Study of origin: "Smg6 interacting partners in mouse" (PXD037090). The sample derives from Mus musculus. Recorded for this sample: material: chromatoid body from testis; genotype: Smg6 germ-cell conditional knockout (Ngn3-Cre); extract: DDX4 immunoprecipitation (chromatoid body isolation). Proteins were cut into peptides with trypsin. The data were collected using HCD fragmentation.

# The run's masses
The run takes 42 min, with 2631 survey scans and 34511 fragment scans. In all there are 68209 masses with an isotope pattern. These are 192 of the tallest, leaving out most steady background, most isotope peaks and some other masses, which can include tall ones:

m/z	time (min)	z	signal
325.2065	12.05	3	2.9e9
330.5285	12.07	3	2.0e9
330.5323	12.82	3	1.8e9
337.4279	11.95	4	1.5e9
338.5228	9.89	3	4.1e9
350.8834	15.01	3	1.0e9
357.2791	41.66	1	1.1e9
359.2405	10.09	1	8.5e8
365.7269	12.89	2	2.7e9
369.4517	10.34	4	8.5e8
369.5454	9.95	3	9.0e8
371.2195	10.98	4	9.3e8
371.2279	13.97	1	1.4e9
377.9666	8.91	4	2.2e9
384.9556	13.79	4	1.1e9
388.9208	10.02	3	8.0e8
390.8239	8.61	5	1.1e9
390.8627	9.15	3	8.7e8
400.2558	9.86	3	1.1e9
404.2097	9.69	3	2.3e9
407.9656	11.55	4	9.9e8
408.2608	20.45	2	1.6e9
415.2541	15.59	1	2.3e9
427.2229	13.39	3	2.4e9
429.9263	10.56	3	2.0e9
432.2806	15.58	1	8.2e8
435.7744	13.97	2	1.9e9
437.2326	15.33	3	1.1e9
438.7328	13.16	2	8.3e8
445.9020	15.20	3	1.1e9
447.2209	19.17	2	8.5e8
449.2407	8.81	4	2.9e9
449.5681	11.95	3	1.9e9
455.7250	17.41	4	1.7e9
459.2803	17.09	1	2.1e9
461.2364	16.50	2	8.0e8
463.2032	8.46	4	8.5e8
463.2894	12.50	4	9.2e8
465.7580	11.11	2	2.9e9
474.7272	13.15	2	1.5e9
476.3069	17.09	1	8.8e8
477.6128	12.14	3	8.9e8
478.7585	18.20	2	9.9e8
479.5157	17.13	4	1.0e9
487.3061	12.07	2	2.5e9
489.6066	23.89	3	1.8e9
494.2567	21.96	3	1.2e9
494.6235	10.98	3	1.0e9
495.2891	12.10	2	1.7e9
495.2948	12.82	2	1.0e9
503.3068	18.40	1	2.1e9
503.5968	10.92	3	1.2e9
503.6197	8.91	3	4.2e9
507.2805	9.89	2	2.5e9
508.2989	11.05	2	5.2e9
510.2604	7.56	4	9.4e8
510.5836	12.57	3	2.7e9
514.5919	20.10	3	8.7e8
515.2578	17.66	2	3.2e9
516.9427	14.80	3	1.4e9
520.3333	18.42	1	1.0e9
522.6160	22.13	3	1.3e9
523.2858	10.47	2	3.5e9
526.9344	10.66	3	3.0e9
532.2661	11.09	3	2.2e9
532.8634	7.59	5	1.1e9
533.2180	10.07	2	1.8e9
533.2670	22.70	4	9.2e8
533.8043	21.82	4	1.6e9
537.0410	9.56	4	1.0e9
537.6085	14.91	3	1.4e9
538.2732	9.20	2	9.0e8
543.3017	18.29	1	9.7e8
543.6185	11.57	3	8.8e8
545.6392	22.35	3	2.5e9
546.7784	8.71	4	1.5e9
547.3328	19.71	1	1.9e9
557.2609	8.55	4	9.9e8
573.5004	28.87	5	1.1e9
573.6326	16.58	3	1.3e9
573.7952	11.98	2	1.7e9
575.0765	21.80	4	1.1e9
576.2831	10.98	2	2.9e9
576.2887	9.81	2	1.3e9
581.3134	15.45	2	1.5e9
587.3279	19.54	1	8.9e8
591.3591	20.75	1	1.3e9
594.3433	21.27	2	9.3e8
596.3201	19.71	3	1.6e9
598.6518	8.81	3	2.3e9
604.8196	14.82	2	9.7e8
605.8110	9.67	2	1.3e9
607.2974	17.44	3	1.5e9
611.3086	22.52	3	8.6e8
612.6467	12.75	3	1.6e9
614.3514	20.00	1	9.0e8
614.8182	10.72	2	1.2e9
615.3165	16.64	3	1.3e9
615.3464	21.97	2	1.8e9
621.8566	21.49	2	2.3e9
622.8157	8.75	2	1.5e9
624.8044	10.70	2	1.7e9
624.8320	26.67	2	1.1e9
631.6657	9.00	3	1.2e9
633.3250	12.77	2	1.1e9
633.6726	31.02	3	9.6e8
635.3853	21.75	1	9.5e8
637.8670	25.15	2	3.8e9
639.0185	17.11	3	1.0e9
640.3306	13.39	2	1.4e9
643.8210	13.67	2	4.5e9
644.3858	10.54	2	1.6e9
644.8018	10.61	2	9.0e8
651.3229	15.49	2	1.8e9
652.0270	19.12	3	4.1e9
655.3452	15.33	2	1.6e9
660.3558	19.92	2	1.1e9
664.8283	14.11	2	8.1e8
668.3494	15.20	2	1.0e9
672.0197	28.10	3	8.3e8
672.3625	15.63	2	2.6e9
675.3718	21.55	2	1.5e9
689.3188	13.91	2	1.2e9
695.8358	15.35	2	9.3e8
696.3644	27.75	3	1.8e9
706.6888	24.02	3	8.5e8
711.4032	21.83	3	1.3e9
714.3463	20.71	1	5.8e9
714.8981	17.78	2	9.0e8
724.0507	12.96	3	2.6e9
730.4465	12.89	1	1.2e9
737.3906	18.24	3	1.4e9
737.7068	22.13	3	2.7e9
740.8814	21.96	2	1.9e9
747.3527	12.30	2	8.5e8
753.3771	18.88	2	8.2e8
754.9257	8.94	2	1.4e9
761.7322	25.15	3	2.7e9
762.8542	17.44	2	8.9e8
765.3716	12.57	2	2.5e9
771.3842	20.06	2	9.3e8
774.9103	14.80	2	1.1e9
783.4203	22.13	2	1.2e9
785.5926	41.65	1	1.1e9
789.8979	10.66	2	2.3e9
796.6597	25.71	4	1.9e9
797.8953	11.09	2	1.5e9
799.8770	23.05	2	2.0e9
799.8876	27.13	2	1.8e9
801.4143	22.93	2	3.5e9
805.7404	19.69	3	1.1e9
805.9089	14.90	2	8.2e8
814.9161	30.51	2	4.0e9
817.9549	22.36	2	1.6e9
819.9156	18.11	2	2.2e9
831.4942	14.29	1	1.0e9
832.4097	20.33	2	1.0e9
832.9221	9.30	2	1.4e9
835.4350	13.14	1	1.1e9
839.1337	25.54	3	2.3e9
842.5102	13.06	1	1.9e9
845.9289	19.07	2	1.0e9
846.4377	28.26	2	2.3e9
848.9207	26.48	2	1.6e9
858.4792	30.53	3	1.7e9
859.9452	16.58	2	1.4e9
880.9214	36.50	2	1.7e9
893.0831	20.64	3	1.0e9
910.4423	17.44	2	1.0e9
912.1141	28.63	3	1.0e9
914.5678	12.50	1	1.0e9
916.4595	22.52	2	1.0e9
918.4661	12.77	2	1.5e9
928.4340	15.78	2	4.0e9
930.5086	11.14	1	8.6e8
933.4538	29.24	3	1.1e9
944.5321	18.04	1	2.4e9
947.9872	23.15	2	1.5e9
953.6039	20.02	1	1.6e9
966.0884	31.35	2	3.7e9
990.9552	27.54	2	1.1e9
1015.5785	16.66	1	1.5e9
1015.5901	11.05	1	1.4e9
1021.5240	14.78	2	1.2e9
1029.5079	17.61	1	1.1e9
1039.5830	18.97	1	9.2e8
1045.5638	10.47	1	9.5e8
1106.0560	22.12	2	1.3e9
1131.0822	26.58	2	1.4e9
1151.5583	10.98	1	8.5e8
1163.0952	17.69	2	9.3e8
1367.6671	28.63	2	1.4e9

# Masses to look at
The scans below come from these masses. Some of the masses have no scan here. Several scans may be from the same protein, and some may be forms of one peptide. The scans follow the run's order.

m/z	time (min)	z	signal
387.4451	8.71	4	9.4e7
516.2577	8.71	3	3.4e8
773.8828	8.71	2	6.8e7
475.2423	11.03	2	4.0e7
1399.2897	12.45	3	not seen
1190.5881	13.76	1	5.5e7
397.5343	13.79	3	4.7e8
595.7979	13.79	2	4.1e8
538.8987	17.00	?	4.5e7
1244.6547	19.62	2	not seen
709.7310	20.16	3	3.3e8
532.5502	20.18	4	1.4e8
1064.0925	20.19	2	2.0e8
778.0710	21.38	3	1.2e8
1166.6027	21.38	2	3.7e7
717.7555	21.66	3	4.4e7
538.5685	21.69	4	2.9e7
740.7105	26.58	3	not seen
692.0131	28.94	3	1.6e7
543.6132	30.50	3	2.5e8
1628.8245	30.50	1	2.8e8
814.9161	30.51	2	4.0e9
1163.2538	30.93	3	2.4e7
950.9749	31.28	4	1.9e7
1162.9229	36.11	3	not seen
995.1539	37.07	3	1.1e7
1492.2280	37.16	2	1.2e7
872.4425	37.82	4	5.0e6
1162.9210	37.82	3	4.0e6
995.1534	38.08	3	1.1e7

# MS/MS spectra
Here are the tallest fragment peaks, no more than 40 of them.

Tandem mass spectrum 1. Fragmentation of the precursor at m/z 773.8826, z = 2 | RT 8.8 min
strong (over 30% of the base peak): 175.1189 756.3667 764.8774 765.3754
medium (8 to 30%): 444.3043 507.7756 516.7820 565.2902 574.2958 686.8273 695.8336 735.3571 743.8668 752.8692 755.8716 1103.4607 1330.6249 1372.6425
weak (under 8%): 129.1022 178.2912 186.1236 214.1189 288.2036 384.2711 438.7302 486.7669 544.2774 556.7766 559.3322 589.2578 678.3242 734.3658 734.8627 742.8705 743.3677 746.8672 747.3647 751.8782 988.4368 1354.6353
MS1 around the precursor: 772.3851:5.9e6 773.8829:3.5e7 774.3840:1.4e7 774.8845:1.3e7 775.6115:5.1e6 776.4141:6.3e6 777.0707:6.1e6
Potential peptides:
1. NVADDTRSEDLRR	0.98
Protein: Serine/arginine-rich splicing factor 10 (Srsf10, Q9R0U0)
Ions assigned:
* 175.1189 = y1
* 186.1236 = a2
* 214.1189 = b2
* 444.3043 = y3
* 507.7756 = y8-H2O++
* 516.7820 = y8++
* 559.3322 = y4
* 565.2902 = y9-H2O++
* 574.2958 = y9++
* 686.8273 = b12++
* 764.8774 = precursor-H2O++
* 765.3754 = precursor-NH3++
* 988.4368 = b9
* 1103.4607 = b10
* 1354.6353 = b12-H2O
* 1372.6425 = b12

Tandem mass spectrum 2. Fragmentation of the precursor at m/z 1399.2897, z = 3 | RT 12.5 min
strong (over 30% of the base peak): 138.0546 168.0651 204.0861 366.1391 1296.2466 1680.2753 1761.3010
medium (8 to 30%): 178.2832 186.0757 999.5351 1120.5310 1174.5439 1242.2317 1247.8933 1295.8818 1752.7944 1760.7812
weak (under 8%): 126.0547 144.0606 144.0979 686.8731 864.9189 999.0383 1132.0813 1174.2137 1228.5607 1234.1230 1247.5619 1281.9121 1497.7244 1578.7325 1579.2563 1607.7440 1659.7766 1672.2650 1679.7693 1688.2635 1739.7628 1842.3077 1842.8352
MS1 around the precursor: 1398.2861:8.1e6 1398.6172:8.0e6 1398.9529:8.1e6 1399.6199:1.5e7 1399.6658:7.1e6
Potential peptides: none found

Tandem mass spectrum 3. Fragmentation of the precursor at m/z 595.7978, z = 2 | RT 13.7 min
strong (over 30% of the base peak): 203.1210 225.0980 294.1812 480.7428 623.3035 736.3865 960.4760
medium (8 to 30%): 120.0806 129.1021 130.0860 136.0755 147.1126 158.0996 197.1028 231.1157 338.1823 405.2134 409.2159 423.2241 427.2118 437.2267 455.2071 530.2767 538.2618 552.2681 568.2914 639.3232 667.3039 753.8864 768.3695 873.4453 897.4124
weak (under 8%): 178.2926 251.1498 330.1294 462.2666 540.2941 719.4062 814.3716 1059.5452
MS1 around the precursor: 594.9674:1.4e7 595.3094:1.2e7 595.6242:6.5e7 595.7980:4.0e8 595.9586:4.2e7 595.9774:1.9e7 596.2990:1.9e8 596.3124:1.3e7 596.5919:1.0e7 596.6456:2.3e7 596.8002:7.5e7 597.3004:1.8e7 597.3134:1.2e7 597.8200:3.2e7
Potential peptides:
1. MVSHLAEEFK	0.99
Protein: Heat shock-related 70 kDa protein 2 (Hspa2, P17156)
Ions assigned:
* 120.0806 = immonium F
* 129.1021 = y1-H2O
* 130.0860 = y1-NH3
* 147.1126 = y1
* 197.1028 = internal SH-CO
* 203.1210 = a2
* 225.0980 = internal SH
* 231.1157 = b2
* 251.1498 = internal HL
* 294.1812 = y2
* 330.1294 = internal AEE
* 338.1823 = internal SHL
* 405.2134 = y3-H2O
* 409.2159 = internal SHLA
* 423.2241 = y3
* 427.2118 = a4
* 437.2267 = y7++
* 455.2071 = b4
* 480.7428 = y8++
* 530.2767 = y9++
* 540.2941 = a5
* 552.2681 = y4
* 568.2914 = b5
* 623.3035 = y5
* 639.3232 = b6
* 736.3865 = y6
* 768.3695 = b7
* 873.4453 = y7
* 897.4124 = b8
* 960.4760 = y8
* 1059.5452 = y9

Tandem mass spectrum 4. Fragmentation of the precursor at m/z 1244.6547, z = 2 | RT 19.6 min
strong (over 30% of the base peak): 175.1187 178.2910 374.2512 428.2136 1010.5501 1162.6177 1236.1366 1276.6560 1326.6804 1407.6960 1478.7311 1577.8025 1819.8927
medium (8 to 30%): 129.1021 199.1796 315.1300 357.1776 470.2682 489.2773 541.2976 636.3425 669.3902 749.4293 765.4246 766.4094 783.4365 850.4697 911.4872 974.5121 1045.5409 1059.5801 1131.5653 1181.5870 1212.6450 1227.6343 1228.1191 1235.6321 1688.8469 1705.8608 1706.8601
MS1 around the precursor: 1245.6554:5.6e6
Potential peptides:
1. LIGDAAKNQVAMNPTNTIFDAKR	0.99
Protein: Heat shock-related 70 kDa protein 2 (Hspa2, P17156)
Ions assigned:
* 175.1187 = y1
* 199.1796 = a2
* 315.1300 = internal GDAA
* 357.1776 = internal IGDA
* 374.2512 = y3
* 470.2682 = b5
* 489.2773 = y4
* 541.2976 = b6
* 636.3425 = y5
* 669.3902 = b7
* 749.4293 = y6
* 765.4246 = b8-H2O
* 766.4094 = b8-NH3
* 783.4365 = b8
* 850.4697 = y7
* 911.4872 = b9
* 974.5121 = y17++
* 1010.5501 = b10
* 1045.5409 = y19++
* 1131.5653 = y21++
* 1162.6177 = y10
* 1212.6450 = b12
* 1235.6321 = precursor-H2O++
* 1236.1366 = precursor-NH3++
* 1276.6560 = y11
* 1326.6804 = b13
* 1407.6960 = y12
* 1478.7311 = y13
* 1577.8025 = y14
* 1688.8469 = y15-NH3
* 1705.8608 = y15
* 1706.8601 = y15 isotope
* 1819.8927 = y16

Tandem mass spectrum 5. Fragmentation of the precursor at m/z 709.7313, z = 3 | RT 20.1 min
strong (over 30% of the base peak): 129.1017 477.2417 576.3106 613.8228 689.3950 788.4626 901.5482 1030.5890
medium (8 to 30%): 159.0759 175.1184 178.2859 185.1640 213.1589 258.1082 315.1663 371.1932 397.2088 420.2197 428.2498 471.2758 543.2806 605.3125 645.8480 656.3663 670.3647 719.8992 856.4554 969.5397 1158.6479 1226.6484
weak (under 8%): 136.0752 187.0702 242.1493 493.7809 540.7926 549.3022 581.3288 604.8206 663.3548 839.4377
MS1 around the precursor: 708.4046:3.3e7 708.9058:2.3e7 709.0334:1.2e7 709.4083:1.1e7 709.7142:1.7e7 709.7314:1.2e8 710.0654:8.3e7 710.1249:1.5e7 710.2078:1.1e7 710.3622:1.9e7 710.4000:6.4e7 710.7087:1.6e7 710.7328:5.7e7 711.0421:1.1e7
Potential peptides:
1. DAKLDKGQIQEIVLVGGSTR	0.99
Protein: Heat shock-related 70 kDa protein 2 (Hspa2, P17156)
Ions assigned:
* 159.0759 = a2
* 175.1184 = y1
* 185.1640 = internal IV-CO
* 187.0702 = b2
* 213.1589 = internal IV
* 242.1493 = internal QI
* 258.1082 = internal QE
* 315.1663 = b3
* 371.1932 = internal IQE
* 420.2197 = y4
* 428.2498 = b4
* 477.2417 = y5
* 540.7926 = b10-NH3++
* 543.2806 = b5
* 549.3022 = b10++
* 576.3106 = y6
* 604.8206 = b11-H2O++
* 605.3125 = b11-NH3++
* 613.8228 = b11++
* 670.3647 = b12++
* 689.3950 = y7
* 719.8992 = b13++
* 788.4626 = y8
* 856.4554 = b8
* 901.5482 = y9
* 969.5397 = b9
* 1030.5890 = y10
* 1158.6479 = y11
* 1226.6484 = b11

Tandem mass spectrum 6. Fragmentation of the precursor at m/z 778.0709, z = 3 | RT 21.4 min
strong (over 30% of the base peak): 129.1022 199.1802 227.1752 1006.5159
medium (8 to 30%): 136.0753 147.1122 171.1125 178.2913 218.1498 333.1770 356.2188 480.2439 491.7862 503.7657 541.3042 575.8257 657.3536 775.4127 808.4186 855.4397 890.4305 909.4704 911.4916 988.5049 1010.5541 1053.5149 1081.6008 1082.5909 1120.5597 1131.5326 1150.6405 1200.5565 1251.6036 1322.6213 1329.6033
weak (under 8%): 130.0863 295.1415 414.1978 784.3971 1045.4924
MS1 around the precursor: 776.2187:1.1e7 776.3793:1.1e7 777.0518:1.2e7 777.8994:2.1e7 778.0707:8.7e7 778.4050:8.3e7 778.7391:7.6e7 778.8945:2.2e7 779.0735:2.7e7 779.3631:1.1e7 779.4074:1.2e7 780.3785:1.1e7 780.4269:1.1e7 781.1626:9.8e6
Relative to scan 4, this peptide measures about 156.10 Da lighter. Shared peaks include scan 4's b6, b9 and b10. Moved by the same mass: that scan's y3 to 218.1498 (y2 here), y4 to 333.1770 (y3 here), y5 to 480.2439 (y4 here), y10 to 1006.5159 (y9 here), y11 to 1120.5597 (y10 here).
Potential peptides:
1. LIGDAAKNQVAMNPTNTIFDAK	0.99
Protein: Heat shock-related 70 kDa protein 2 (Hspa2, P17156)
Ions assigned:
* 129.1022 = y1-H2O
* 130.0863 = y1-NH3
* 147.1122 = y1
* 171.1125 = internal IG
* 199.1802 = a2
* 218.1498 = y2
* 227.1752 = b2
* 333.1770 = y3
* 414.1978 = internal PTNT
* 480.2439 = y4
* 503.7657 = y9++
* 541.3042 = b6
* 808.4186 = y7
* 909.4704 = y8
* 911.4916 = b9
* 988.5049 = y9-H2O
* 1006.5159 = y9
* 1010.5541 = b10
* 1053.5149 = y20++
* 1081.6008 = b11
* 1120.5597 = y10
* 1251.6036 = y11

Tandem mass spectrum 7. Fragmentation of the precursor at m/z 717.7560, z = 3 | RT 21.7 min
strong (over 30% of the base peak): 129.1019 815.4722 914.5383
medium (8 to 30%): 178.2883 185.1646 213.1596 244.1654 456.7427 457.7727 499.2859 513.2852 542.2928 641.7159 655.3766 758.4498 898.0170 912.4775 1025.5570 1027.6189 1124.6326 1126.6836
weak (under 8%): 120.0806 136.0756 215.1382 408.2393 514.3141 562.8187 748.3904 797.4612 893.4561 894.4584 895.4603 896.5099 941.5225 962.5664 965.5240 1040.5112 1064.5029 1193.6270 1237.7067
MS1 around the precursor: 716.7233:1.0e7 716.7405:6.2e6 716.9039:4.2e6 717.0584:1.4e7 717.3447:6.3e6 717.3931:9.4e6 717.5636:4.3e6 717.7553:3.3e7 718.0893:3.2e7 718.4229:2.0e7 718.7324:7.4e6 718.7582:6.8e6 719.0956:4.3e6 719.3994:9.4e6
Potential peptides:
1. LDKGQIQEIVLVGGSTRIPK	0.99
Protein: Heat shock-related 70 kDa protein 2 (Hspa2, P17156)
Ions assigned:
* 129.1019 = y1-H2O
* 185.1646 = internal IV-CO
* 213.1596 = internal IV
* 244.1654 = y2
* 408.2393 = y8++
* 456.7427 = b8++
* 457.7727 = y9++
* 513.2852 = b9++
* 514.3141 = y10++
* 542.2928 = b5
* 562.8187 = b10++
* 641.7159 = y18+++
* 655.3766 = b6
* 758.4498 = y7
* 797.4612 = y8-H2O
* 815.4722 = y8
* 894.4584 = b8-H2O
* 895.4603 = b8-NH3
* 898.0170 = b17++
* 912.4775 = b8
* 914.5383 = y9
* 1025.5570 = b9
* 1027.6189 = y10
* 1124.6326 = b10
* 1126.6836 = y11
* 1237.7067 = b11

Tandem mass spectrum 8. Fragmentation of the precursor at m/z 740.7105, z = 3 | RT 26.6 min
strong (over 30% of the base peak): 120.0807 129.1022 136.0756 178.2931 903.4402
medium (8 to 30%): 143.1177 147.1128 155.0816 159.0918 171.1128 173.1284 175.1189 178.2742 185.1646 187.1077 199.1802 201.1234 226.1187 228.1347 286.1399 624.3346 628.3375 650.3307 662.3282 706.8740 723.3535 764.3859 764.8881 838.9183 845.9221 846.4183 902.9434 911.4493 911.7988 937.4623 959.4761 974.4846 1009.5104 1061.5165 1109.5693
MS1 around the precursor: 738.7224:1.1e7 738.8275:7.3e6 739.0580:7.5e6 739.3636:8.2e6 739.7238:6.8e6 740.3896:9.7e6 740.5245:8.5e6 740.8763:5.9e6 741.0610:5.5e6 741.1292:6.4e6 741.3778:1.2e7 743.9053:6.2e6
Potential peptides:
1. GPAIGIDLGTTYSCVGVFQHGK	0.85
Protein: Heat shock-related 70 kDa protein 2 (Hspa2, P17156)
Ions assigned:
* 120.0807 = immonium F
* 129.1022 = y1-H2O
* 136.0756 = immonium Y
* 147.1128 = y1
* 155.0816 = b2
* 187.1077 = y2-NH3
* 226.1187 = b3
* 286.1399 = internal GID
* 624.3346 = b7
* 974.4846 = y9
* 1061.5165 = y10

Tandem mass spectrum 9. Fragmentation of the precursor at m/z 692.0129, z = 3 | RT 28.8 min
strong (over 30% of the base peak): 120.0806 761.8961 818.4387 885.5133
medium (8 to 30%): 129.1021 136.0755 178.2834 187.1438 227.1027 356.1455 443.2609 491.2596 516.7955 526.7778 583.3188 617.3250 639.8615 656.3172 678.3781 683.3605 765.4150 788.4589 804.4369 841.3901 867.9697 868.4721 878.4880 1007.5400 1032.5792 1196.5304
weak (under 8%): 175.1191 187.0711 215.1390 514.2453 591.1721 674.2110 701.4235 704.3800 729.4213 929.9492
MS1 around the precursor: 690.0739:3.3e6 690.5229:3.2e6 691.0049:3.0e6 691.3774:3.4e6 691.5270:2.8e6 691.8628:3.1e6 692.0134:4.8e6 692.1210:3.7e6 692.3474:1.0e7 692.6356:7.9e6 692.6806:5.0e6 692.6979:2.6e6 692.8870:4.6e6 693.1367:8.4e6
Potential peptides:
1. GEMKTFFPEEISSMVLTK	0.90
Protein: Heat shock-related 70 kDa protein 2 (Hspa2, P17156)
Ions assigned:
* 120.0806 = immonium F
* 129.1021 = y1-H2O
* 187.0711 = b2
* 617.3250 = y11++
* 678.3781 = y6
* 765.4150 = y7
* 841.3901 = b7
* 878.4880 = y8
* 1007.5400 = y9
* 1196.5304 = b10

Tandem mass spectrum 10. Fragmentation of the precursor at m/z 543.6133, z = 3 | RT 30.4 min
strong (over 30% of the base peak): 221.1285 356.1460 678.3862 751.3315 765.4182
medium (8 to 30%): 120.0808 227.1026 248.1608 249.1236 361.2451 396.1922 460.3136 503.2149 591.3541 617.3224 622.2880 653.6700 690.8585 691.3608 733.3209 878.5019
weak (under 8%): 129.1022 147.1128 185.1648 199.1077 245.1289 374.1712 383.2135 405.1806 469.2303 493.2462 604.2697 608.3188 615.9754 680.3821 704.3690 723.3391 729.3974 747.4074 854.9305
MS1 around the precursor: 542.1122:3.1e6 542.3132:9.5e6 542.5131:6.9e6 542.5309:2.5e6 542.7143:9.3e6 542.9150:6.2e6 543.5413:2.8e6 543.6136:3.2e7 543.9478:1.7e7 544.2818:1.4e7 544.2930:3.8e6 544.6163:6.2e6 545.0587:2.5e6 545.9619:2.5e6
Relative to scan 9, this peptide measures about 445.20 Da lighter. The peaks in common include that scan's y6, y7, y8 and y11++. Moved by the same mass: that scan's b7 to 396.1922 (b3 here), b10 to 751.3315 (b6 here).
Potential peptides:
1. TFFPEEISSMVLTK	0.99
Protein: Heat shock-related 70 kDa protein 2 (Hspa2, P17156)
Ions assigned:
* 120.0808 = immonium F
* 129.1022 = y1-H2O
* 147.1128 = y1
* 199.1077 = internal PE-CO
* 221.1285 = a2
* 227.1026 = internal PE
* 245.1289 = internal FP
* 248.1608 = y2
* 249.1236 = b2
* 356.1460 = internal PEE
* 361.2451 = y3
* 374.1712 = internal FPE
* 383.2135 = y7++
* 396.1922 = b3
* 405.1806 = internal SSMV
* 460.3136 = y4
* 469.2303 = internal PEEI
* 493.2462 = b4
* 503.2149 = internal FPEE
* 591.3541 = y5
* 608.3188 = y11-H2O++
* 617.3224 = y11++
* 622.2880 = b5
* 678.3862 = y6
* 690.8585 = y12++
* 691.3608 = y12++ isotope
* 723.3391 = a6
* 733.3209 = b6-H2O
* 747.4074 = y7-H2O
* 751.3315 = b6
* 765.4182 = y7
* 878.5019 = y8

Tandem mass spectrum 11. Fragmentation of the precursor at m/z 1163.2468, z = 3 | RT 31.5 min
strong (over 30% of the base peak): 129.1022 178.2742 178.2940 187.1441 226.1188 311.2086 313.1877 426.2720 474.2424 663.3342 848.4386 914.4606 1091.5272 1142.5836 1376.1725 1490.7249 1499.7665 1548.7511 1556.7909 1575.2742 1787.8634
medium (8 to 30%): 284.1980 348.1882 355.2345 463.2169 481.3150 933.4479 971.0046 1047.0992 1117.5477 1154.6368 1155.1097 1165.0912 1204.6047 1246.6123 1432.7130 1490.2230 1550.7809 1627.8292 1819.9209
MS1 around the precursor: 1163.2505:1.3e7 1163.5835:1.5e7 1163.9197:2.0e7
Potential peptides:
1. GPAIGIDLGTTYSC[Carbamidomethyl]VGVFQHGKVEIIAN[Deamidated]DQGNR	0.20
2. GPAIGIDLGTTYSC[Carbamidomethyl]VGVFQ[Deamidated]HGKVEIIANDQGNR	0.20
The doubt is over which residue is modified.
Protein: Heat shock-related 70 kDa protein 2 (Hspa2, P17156), if the peptide is right
Ions assigned, assuming the first:
* 226.1188 = b3
* 474.2424 = y4
* 1165.0912 = y21++
* 1246.6123 = b13
* 1376.1725 = y25++
* 1432.7130 = y26++
* 1490.2230 = y27++
* 1490.7249 = y27++ isotope
* 1575.2742 = y29++

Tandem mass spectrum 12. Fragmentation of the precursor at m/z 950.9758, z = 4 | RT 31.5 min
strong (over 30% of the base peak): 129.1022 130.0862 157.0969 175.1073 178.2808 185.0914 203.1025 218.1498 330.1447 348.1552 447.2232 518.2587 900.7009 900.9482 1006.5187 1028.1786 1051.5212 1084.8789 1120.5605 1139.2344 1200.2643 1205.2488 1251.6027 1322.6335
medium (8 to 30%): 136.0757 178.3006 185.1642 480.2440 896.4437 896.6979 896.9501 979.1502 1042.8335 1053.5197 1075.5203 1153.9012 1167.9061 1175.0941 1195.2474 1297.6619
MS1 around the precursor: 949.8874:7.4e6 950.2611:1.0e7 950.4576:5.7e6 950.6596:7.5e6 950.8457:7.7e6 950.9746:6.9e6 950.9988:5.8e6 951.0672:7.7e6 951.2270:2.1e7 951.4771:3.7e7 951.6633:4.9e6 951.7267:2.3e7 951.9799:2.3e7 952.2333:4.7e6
Against scan 6, the neutral mass is about 1468.68 Da heavier. The peaks in common include scan 6's y2, y4, y9, y10, y11 and y20++.
Potential peptides:
1. TTPSYVAFTDTERLIGDAAKNQVAMNPTNTIFDAK	0.90
Protein: Heat shock-related 70 kDa protein 2 (Hspa2, P17156)
Ions assigned:
* 129.1022 = y1-H2O
* 130.0862 = y1-NH3
* 136.0757 = immonium Y
* 175.1073 = a2
* 185.0914 = b2-H2O
* 203.1025 = b2
* 218.1498 = y2
* 330.1447 = internal PSY-H2O
* 348.1552 = internal PSY
* 447.2232 = internal PSYV
* 480.2440 = y4
* 518.2587 = internal PSYVA
* 896.4437 = y16++
* 896.9501 = y16++ isotope
* 1006.5187 = y9
* 1051.5212 = y29+++
* 1053.5197 = y20++
* 1120.5605 = y10
* 1167.9061 = y32+++
* 1195.2474 = b33+++
* 1200.2643 = y33+++
* 1251.6027 = y11
* 1322.6335 = y12

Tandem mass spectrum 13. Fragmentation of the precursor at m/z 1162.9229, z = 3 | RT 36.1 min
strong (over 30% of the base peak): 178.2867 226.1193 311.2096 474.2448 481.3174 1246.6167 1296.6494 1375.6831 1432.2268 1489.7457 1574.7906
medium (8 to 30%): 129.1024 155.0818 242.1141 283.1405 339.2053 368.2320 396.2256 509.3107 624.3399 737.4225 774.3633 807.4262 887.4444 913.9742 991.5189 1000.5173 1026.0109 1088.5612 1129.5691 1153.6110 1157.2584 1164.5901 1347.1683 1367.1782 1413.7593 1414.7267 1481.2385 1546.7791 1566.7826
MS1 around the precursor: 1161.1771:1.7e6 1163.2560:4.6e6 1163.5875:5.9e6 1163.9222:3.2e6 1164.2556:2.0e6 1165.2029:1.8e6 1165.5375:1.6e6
Relative to scan 8, this peptide measures about 1266.64 Da heavier. Shared peaks include scan 8's b2, b3 and b7. Shifted by that mass: that scan's y1 to 1413.7593 (y13 here).
Potential peptides:
1. GPAIGIDLGTTYSC[Carbamidomethyl]VGVFQHGKVEIIANDQGNR	0.99
Protein: Heat shock-related 70 kDa protein 2 (Hspa2, P17156)
Ions assigned:
* 155.0818 = b2
* 226.1193 = b3
* 311.2096 = a4
* 339.2053 = b4
* 368.2320 = a5
* 396.2256 = b5
* 474.2448 = y4
* 481.3174 = a6
* 509.3107 = b6
* 624.3399 = b7
* 737.4225 = b8
* 774.3633 = y7
* 887.4444 = y8
* 991.5189 = y18++
* 1000.5173 = y9
* 1129.5691 = y10
* 1157.2584 = precursor-NH3+++
* 1164.5901 = y21++
* 1296.6494 = y23++
* 1347.1683 = y24++
* 1367.1782 = y25-NH3++
* 1375.6831 = y25++
* 1413.7593 = y13
* 1432.2268 = y26++
* 1481.2385 = y27-NH3++
* 1489.7457 = y27++
* 1574.7906 = y29++

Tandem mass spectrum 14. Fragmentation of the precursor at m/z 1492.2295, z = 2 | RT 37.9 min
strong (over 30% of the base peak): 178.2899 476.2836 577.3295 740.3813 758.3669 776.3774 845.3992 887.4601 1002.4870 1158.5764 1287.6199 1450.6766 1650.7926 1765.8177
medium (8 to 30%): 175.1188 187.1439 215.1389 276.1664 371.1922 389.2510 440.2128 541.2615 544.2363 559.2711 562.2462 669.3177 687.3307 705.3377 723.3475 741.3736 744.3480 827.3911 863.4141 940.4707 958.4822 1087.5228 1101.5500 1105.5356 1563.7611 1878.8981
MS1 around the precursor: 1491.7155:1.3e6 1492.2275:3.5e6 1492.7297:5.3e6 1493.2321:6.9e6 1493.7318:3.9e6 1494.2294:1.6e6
Potential peptides:
1. TLSSSTQASIEIDSLYEGVDFYTSITR	0.99
Protein: Heat shock-related 70 kDa protein 2 (Hspa2, P17156)
Ions assigned:
* 175.1188 = y1
* 187.1439 = a2
* 215.1389 = b2
* 276.1664 = y2
* 371.1922 = b4-H2O
* 389.2510 = y3
* 476.2836 = y4
* 559.2711 = b6-H2O
* 577.3295 = y5
* 687.3307 = b7-H2O
* 705.3377 = b7
* 740.3813 = y6
* 758.3669 = b8-H2O
* 776.3774 = b8
* 845.3992 = b9-H2O
* 863.4141 = b9
* 887.4601 = y7
* 958.4822 = b10-H2O
* 1002.4870 = y8
* 1087.5228 = b11-H2O
* 1101.5500 = y9
* 1105.5356 = b11
* 1158.5764 = y10
* 1287.6199 = y11
* 1450.6766 = y12
* 1563.7611 = y13
* 1650.7926 = y14
* 1765.8177 = y15
* 1878.8981 = y16

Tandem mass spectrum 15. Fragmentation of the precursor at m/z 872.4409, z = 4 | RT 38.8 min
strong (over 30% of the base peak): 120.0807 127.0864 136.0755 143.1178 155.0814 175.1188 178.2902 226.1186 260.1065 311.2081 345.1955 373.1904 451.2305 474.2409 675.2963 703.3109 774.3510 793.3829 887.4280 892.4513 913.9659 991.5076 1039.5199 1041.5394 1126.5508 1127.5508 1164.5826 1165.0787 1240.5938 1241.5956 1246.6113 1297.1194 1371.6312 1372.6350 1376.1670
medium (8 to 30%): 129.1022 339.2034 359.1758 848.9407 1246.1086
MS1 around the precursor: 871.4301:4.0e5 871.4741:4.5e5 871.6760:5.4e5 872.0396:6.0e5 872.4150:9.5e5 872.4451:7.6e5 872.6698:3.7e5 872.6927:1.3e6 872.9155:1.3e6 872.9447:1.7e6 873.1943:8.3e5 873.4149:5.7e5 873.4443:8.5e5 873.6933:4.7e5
Same neutral mass as scan 13, at another charge, but 3 min later. Recurring here: that scan's b2, b3, b4, y4, y7, y8, y18++ and y21++.
Potential peptides:
1. GPAIGIDLGTTYSC[Carbamidomethyl]VGVFQHGKVEIIANDQGNR	0.90
Protein: Heat shock-related 70 kDa protein 2 (Hspa2, P17156)
Ions assigned:
* 120.0807 = immonium F
* 127.0864 = a2
* 136.0755 = immonium Y
* 155.0814 = b2
* 175.1188 = y1
* 226.1186 = b3
* 311.2081 = a4
* 339.2034 = b4
* 474.2409 = y4
* 703.3109 = y6
* 774.3510 = y7
* 887.4280 = y8
* 991.5076 = y18++
* 1164.5826 = y21++
* 1165.0787 = y21++ isotope
* 1246.1086 = y22++
* 1246.6113 = y22++ isotope

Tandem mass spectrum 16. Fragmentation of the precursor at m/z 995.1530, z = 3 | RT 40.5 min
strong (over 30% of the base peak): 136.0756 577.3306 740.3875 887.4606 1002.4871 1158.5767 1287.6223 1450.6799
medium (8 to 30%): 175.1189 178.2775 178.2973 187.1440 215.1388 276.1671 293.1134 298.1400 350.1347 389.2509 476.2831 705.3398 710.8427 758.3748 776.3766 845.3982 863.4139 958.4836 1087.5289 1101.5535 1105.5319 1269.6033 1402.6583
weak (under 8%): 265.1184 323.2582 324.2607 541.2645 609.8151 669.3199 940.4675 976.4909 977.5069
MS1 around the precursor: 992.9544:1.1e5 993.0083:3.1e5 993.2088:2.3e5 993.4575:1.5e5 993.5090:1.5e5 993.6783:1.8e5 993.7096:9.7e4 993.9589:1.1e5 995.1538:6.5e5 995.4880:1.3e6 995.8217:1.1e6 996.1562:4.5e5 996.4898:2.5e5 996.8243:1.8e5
Same neutral mass as scan 14, in a different charge state, but 3 min later. The peaks in common include that scan's y5, y6, y7, y8, y9, y10, y11 and y12.
Potential peptides:
1. TLSSSTQASIEIDSLYEGVDFYTSITR	0.99
Protein: Heat shock-related 70 kDa protein 2 (Hspa2, P17156)
Ions assigned:
* 136.0756 = immonium Y
* 175.1189 = y1
* 187.1440 = a2
* 215.1388 = b2
* 265.1184 = internal YT
* 276.1671 = y2
* 293.1134 = internal YE
* 350.1347 = internal YEG
* 389.2509 = y3
* 476.2831 = y4
* 577.3306 = y5
* 705.3398 = b7
* 740.3875 = y6
* 758.3748 = b8-H2O
* 776.3766 = b8
* 845.3982 = b9-H2O
* 863.4139 = b9
* 887.4606 = y7
* 958.4836 = b10-H2O
* 976.4909 = b10
* 1002.4871 = y8
* 1087.5289 = b11-H2O
* 1101.5535 = y9
* 1105.5319 = b11
* 1158.5767 = y10
* 1269.6033 = y11-H2O
* 1287.6223 = y11
* 1402.6583 = b14-H2O
* 1450.6799 = y12

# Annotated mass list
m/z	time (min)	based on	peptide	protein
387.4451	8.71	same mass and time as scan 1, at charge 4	NVADDTRSEDLRR	Srsf10
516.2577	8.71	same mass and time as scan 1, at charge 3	NVADDTRSEDLRR	Srsf10
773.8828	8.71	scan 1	NVADDTRSEDLRR	Srsf10
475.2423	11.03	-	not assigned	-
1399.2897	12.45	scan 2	not assigned	-
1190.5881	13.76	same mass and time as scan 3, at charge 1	MVSHLAEEFK	Hspa2
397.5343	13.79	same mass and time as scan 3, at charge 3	MVSHLAEEFK	Hspa2
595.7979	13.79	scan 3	MVSHLAEEFK	Hspa2
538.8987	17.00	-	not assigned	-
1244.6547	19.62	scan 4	LIGDAAKNQVAMNPTNTIFDAKR	Hspa2
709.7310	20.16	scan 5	DAKLDKGQIQEIVLVGGSTR	Hspa2
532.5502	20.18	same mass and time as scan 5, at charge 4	DAKLDKGQIQEIVLVGGSTR	Hspa2
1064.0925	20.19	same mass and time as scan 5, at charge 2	DAKLDKGQIQEIVLVGGSTR	Hspa2
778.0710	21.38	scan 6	LIGDAAKNQVAMNPTNTIFDAK	Hspa2
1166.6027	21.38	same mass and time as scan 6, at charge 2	LIGDAAKNQVAMNPTNTIFDAK	Hspa2
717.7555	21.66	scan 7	LDKGQIQEIVLVGGSTRIPK	Hspa2
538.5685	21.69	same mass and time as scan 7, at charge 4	LDKGQIQEIVLVGGSTRIPK	Hspa2
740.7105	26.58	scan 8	GPAIGIDLGTTYSCVGVFQHGK	Hspa2
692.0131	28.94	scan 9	GEMKTFFPEEISSMVLTK	Hspa2
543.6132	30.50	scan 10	TFFPEEISSMVLTK	Hspa2
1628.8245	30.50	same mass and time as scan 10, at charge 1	TFFPEEISSMVLTK	Hspa2
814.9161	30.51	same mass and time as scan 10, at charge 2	TFFPEEISSMVLTK	Hspa2
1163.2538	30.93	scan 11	GPAIGIDLGTTYSC[Carbamidomethyl]VGVFQHGKVEIIAN[Deamidated]DQGNR (only a guess)	Hspa2, if the peptide is right
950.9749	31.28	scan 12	TTPSYVAFTDTERLIGDAAKNQVAMNPTNTIFDAK	Hspa2
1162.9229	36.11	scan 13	GPAIGIDLGTTYSC[Carbamidomethyl]VGVFQHGKVEIIANDQGNR	Hspa2
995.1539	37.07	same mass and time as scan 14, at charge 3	TLSSSTQASIEIDSLYEGVDFYTSITR	Hspa2
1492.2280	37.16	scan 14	TLSSSTQASIEIDSLYEGVDFYTSITR	Hspa2
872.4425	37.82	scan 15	GPAIGIDLGTTYSC[Carbamidomethyl]VGVFQHGKVEIIANDQGNR	Hspa2
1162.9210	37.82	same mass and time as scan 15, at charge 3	GPAIGIDLGTTYSC[Carbamidomethyl]VGVFQHGKVEIIANDQGNR	Hspa2
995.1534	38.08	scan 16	TLSSSTQASIEIDSLYEGVDFYTSITR	Hspa2

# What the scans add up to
- Scans 3, 4, 5, 6, 7, 8, 9, 10, 12, 13, 14, 15 and 16: 11 peptides of Heat shock-related 70 kDa protein 2 (Hspa2, P17156). These scans cover residues 5-73, 110-127, 240-249, 276-302 and 326-348 of its 633 residues. Scan 11 may belong here too.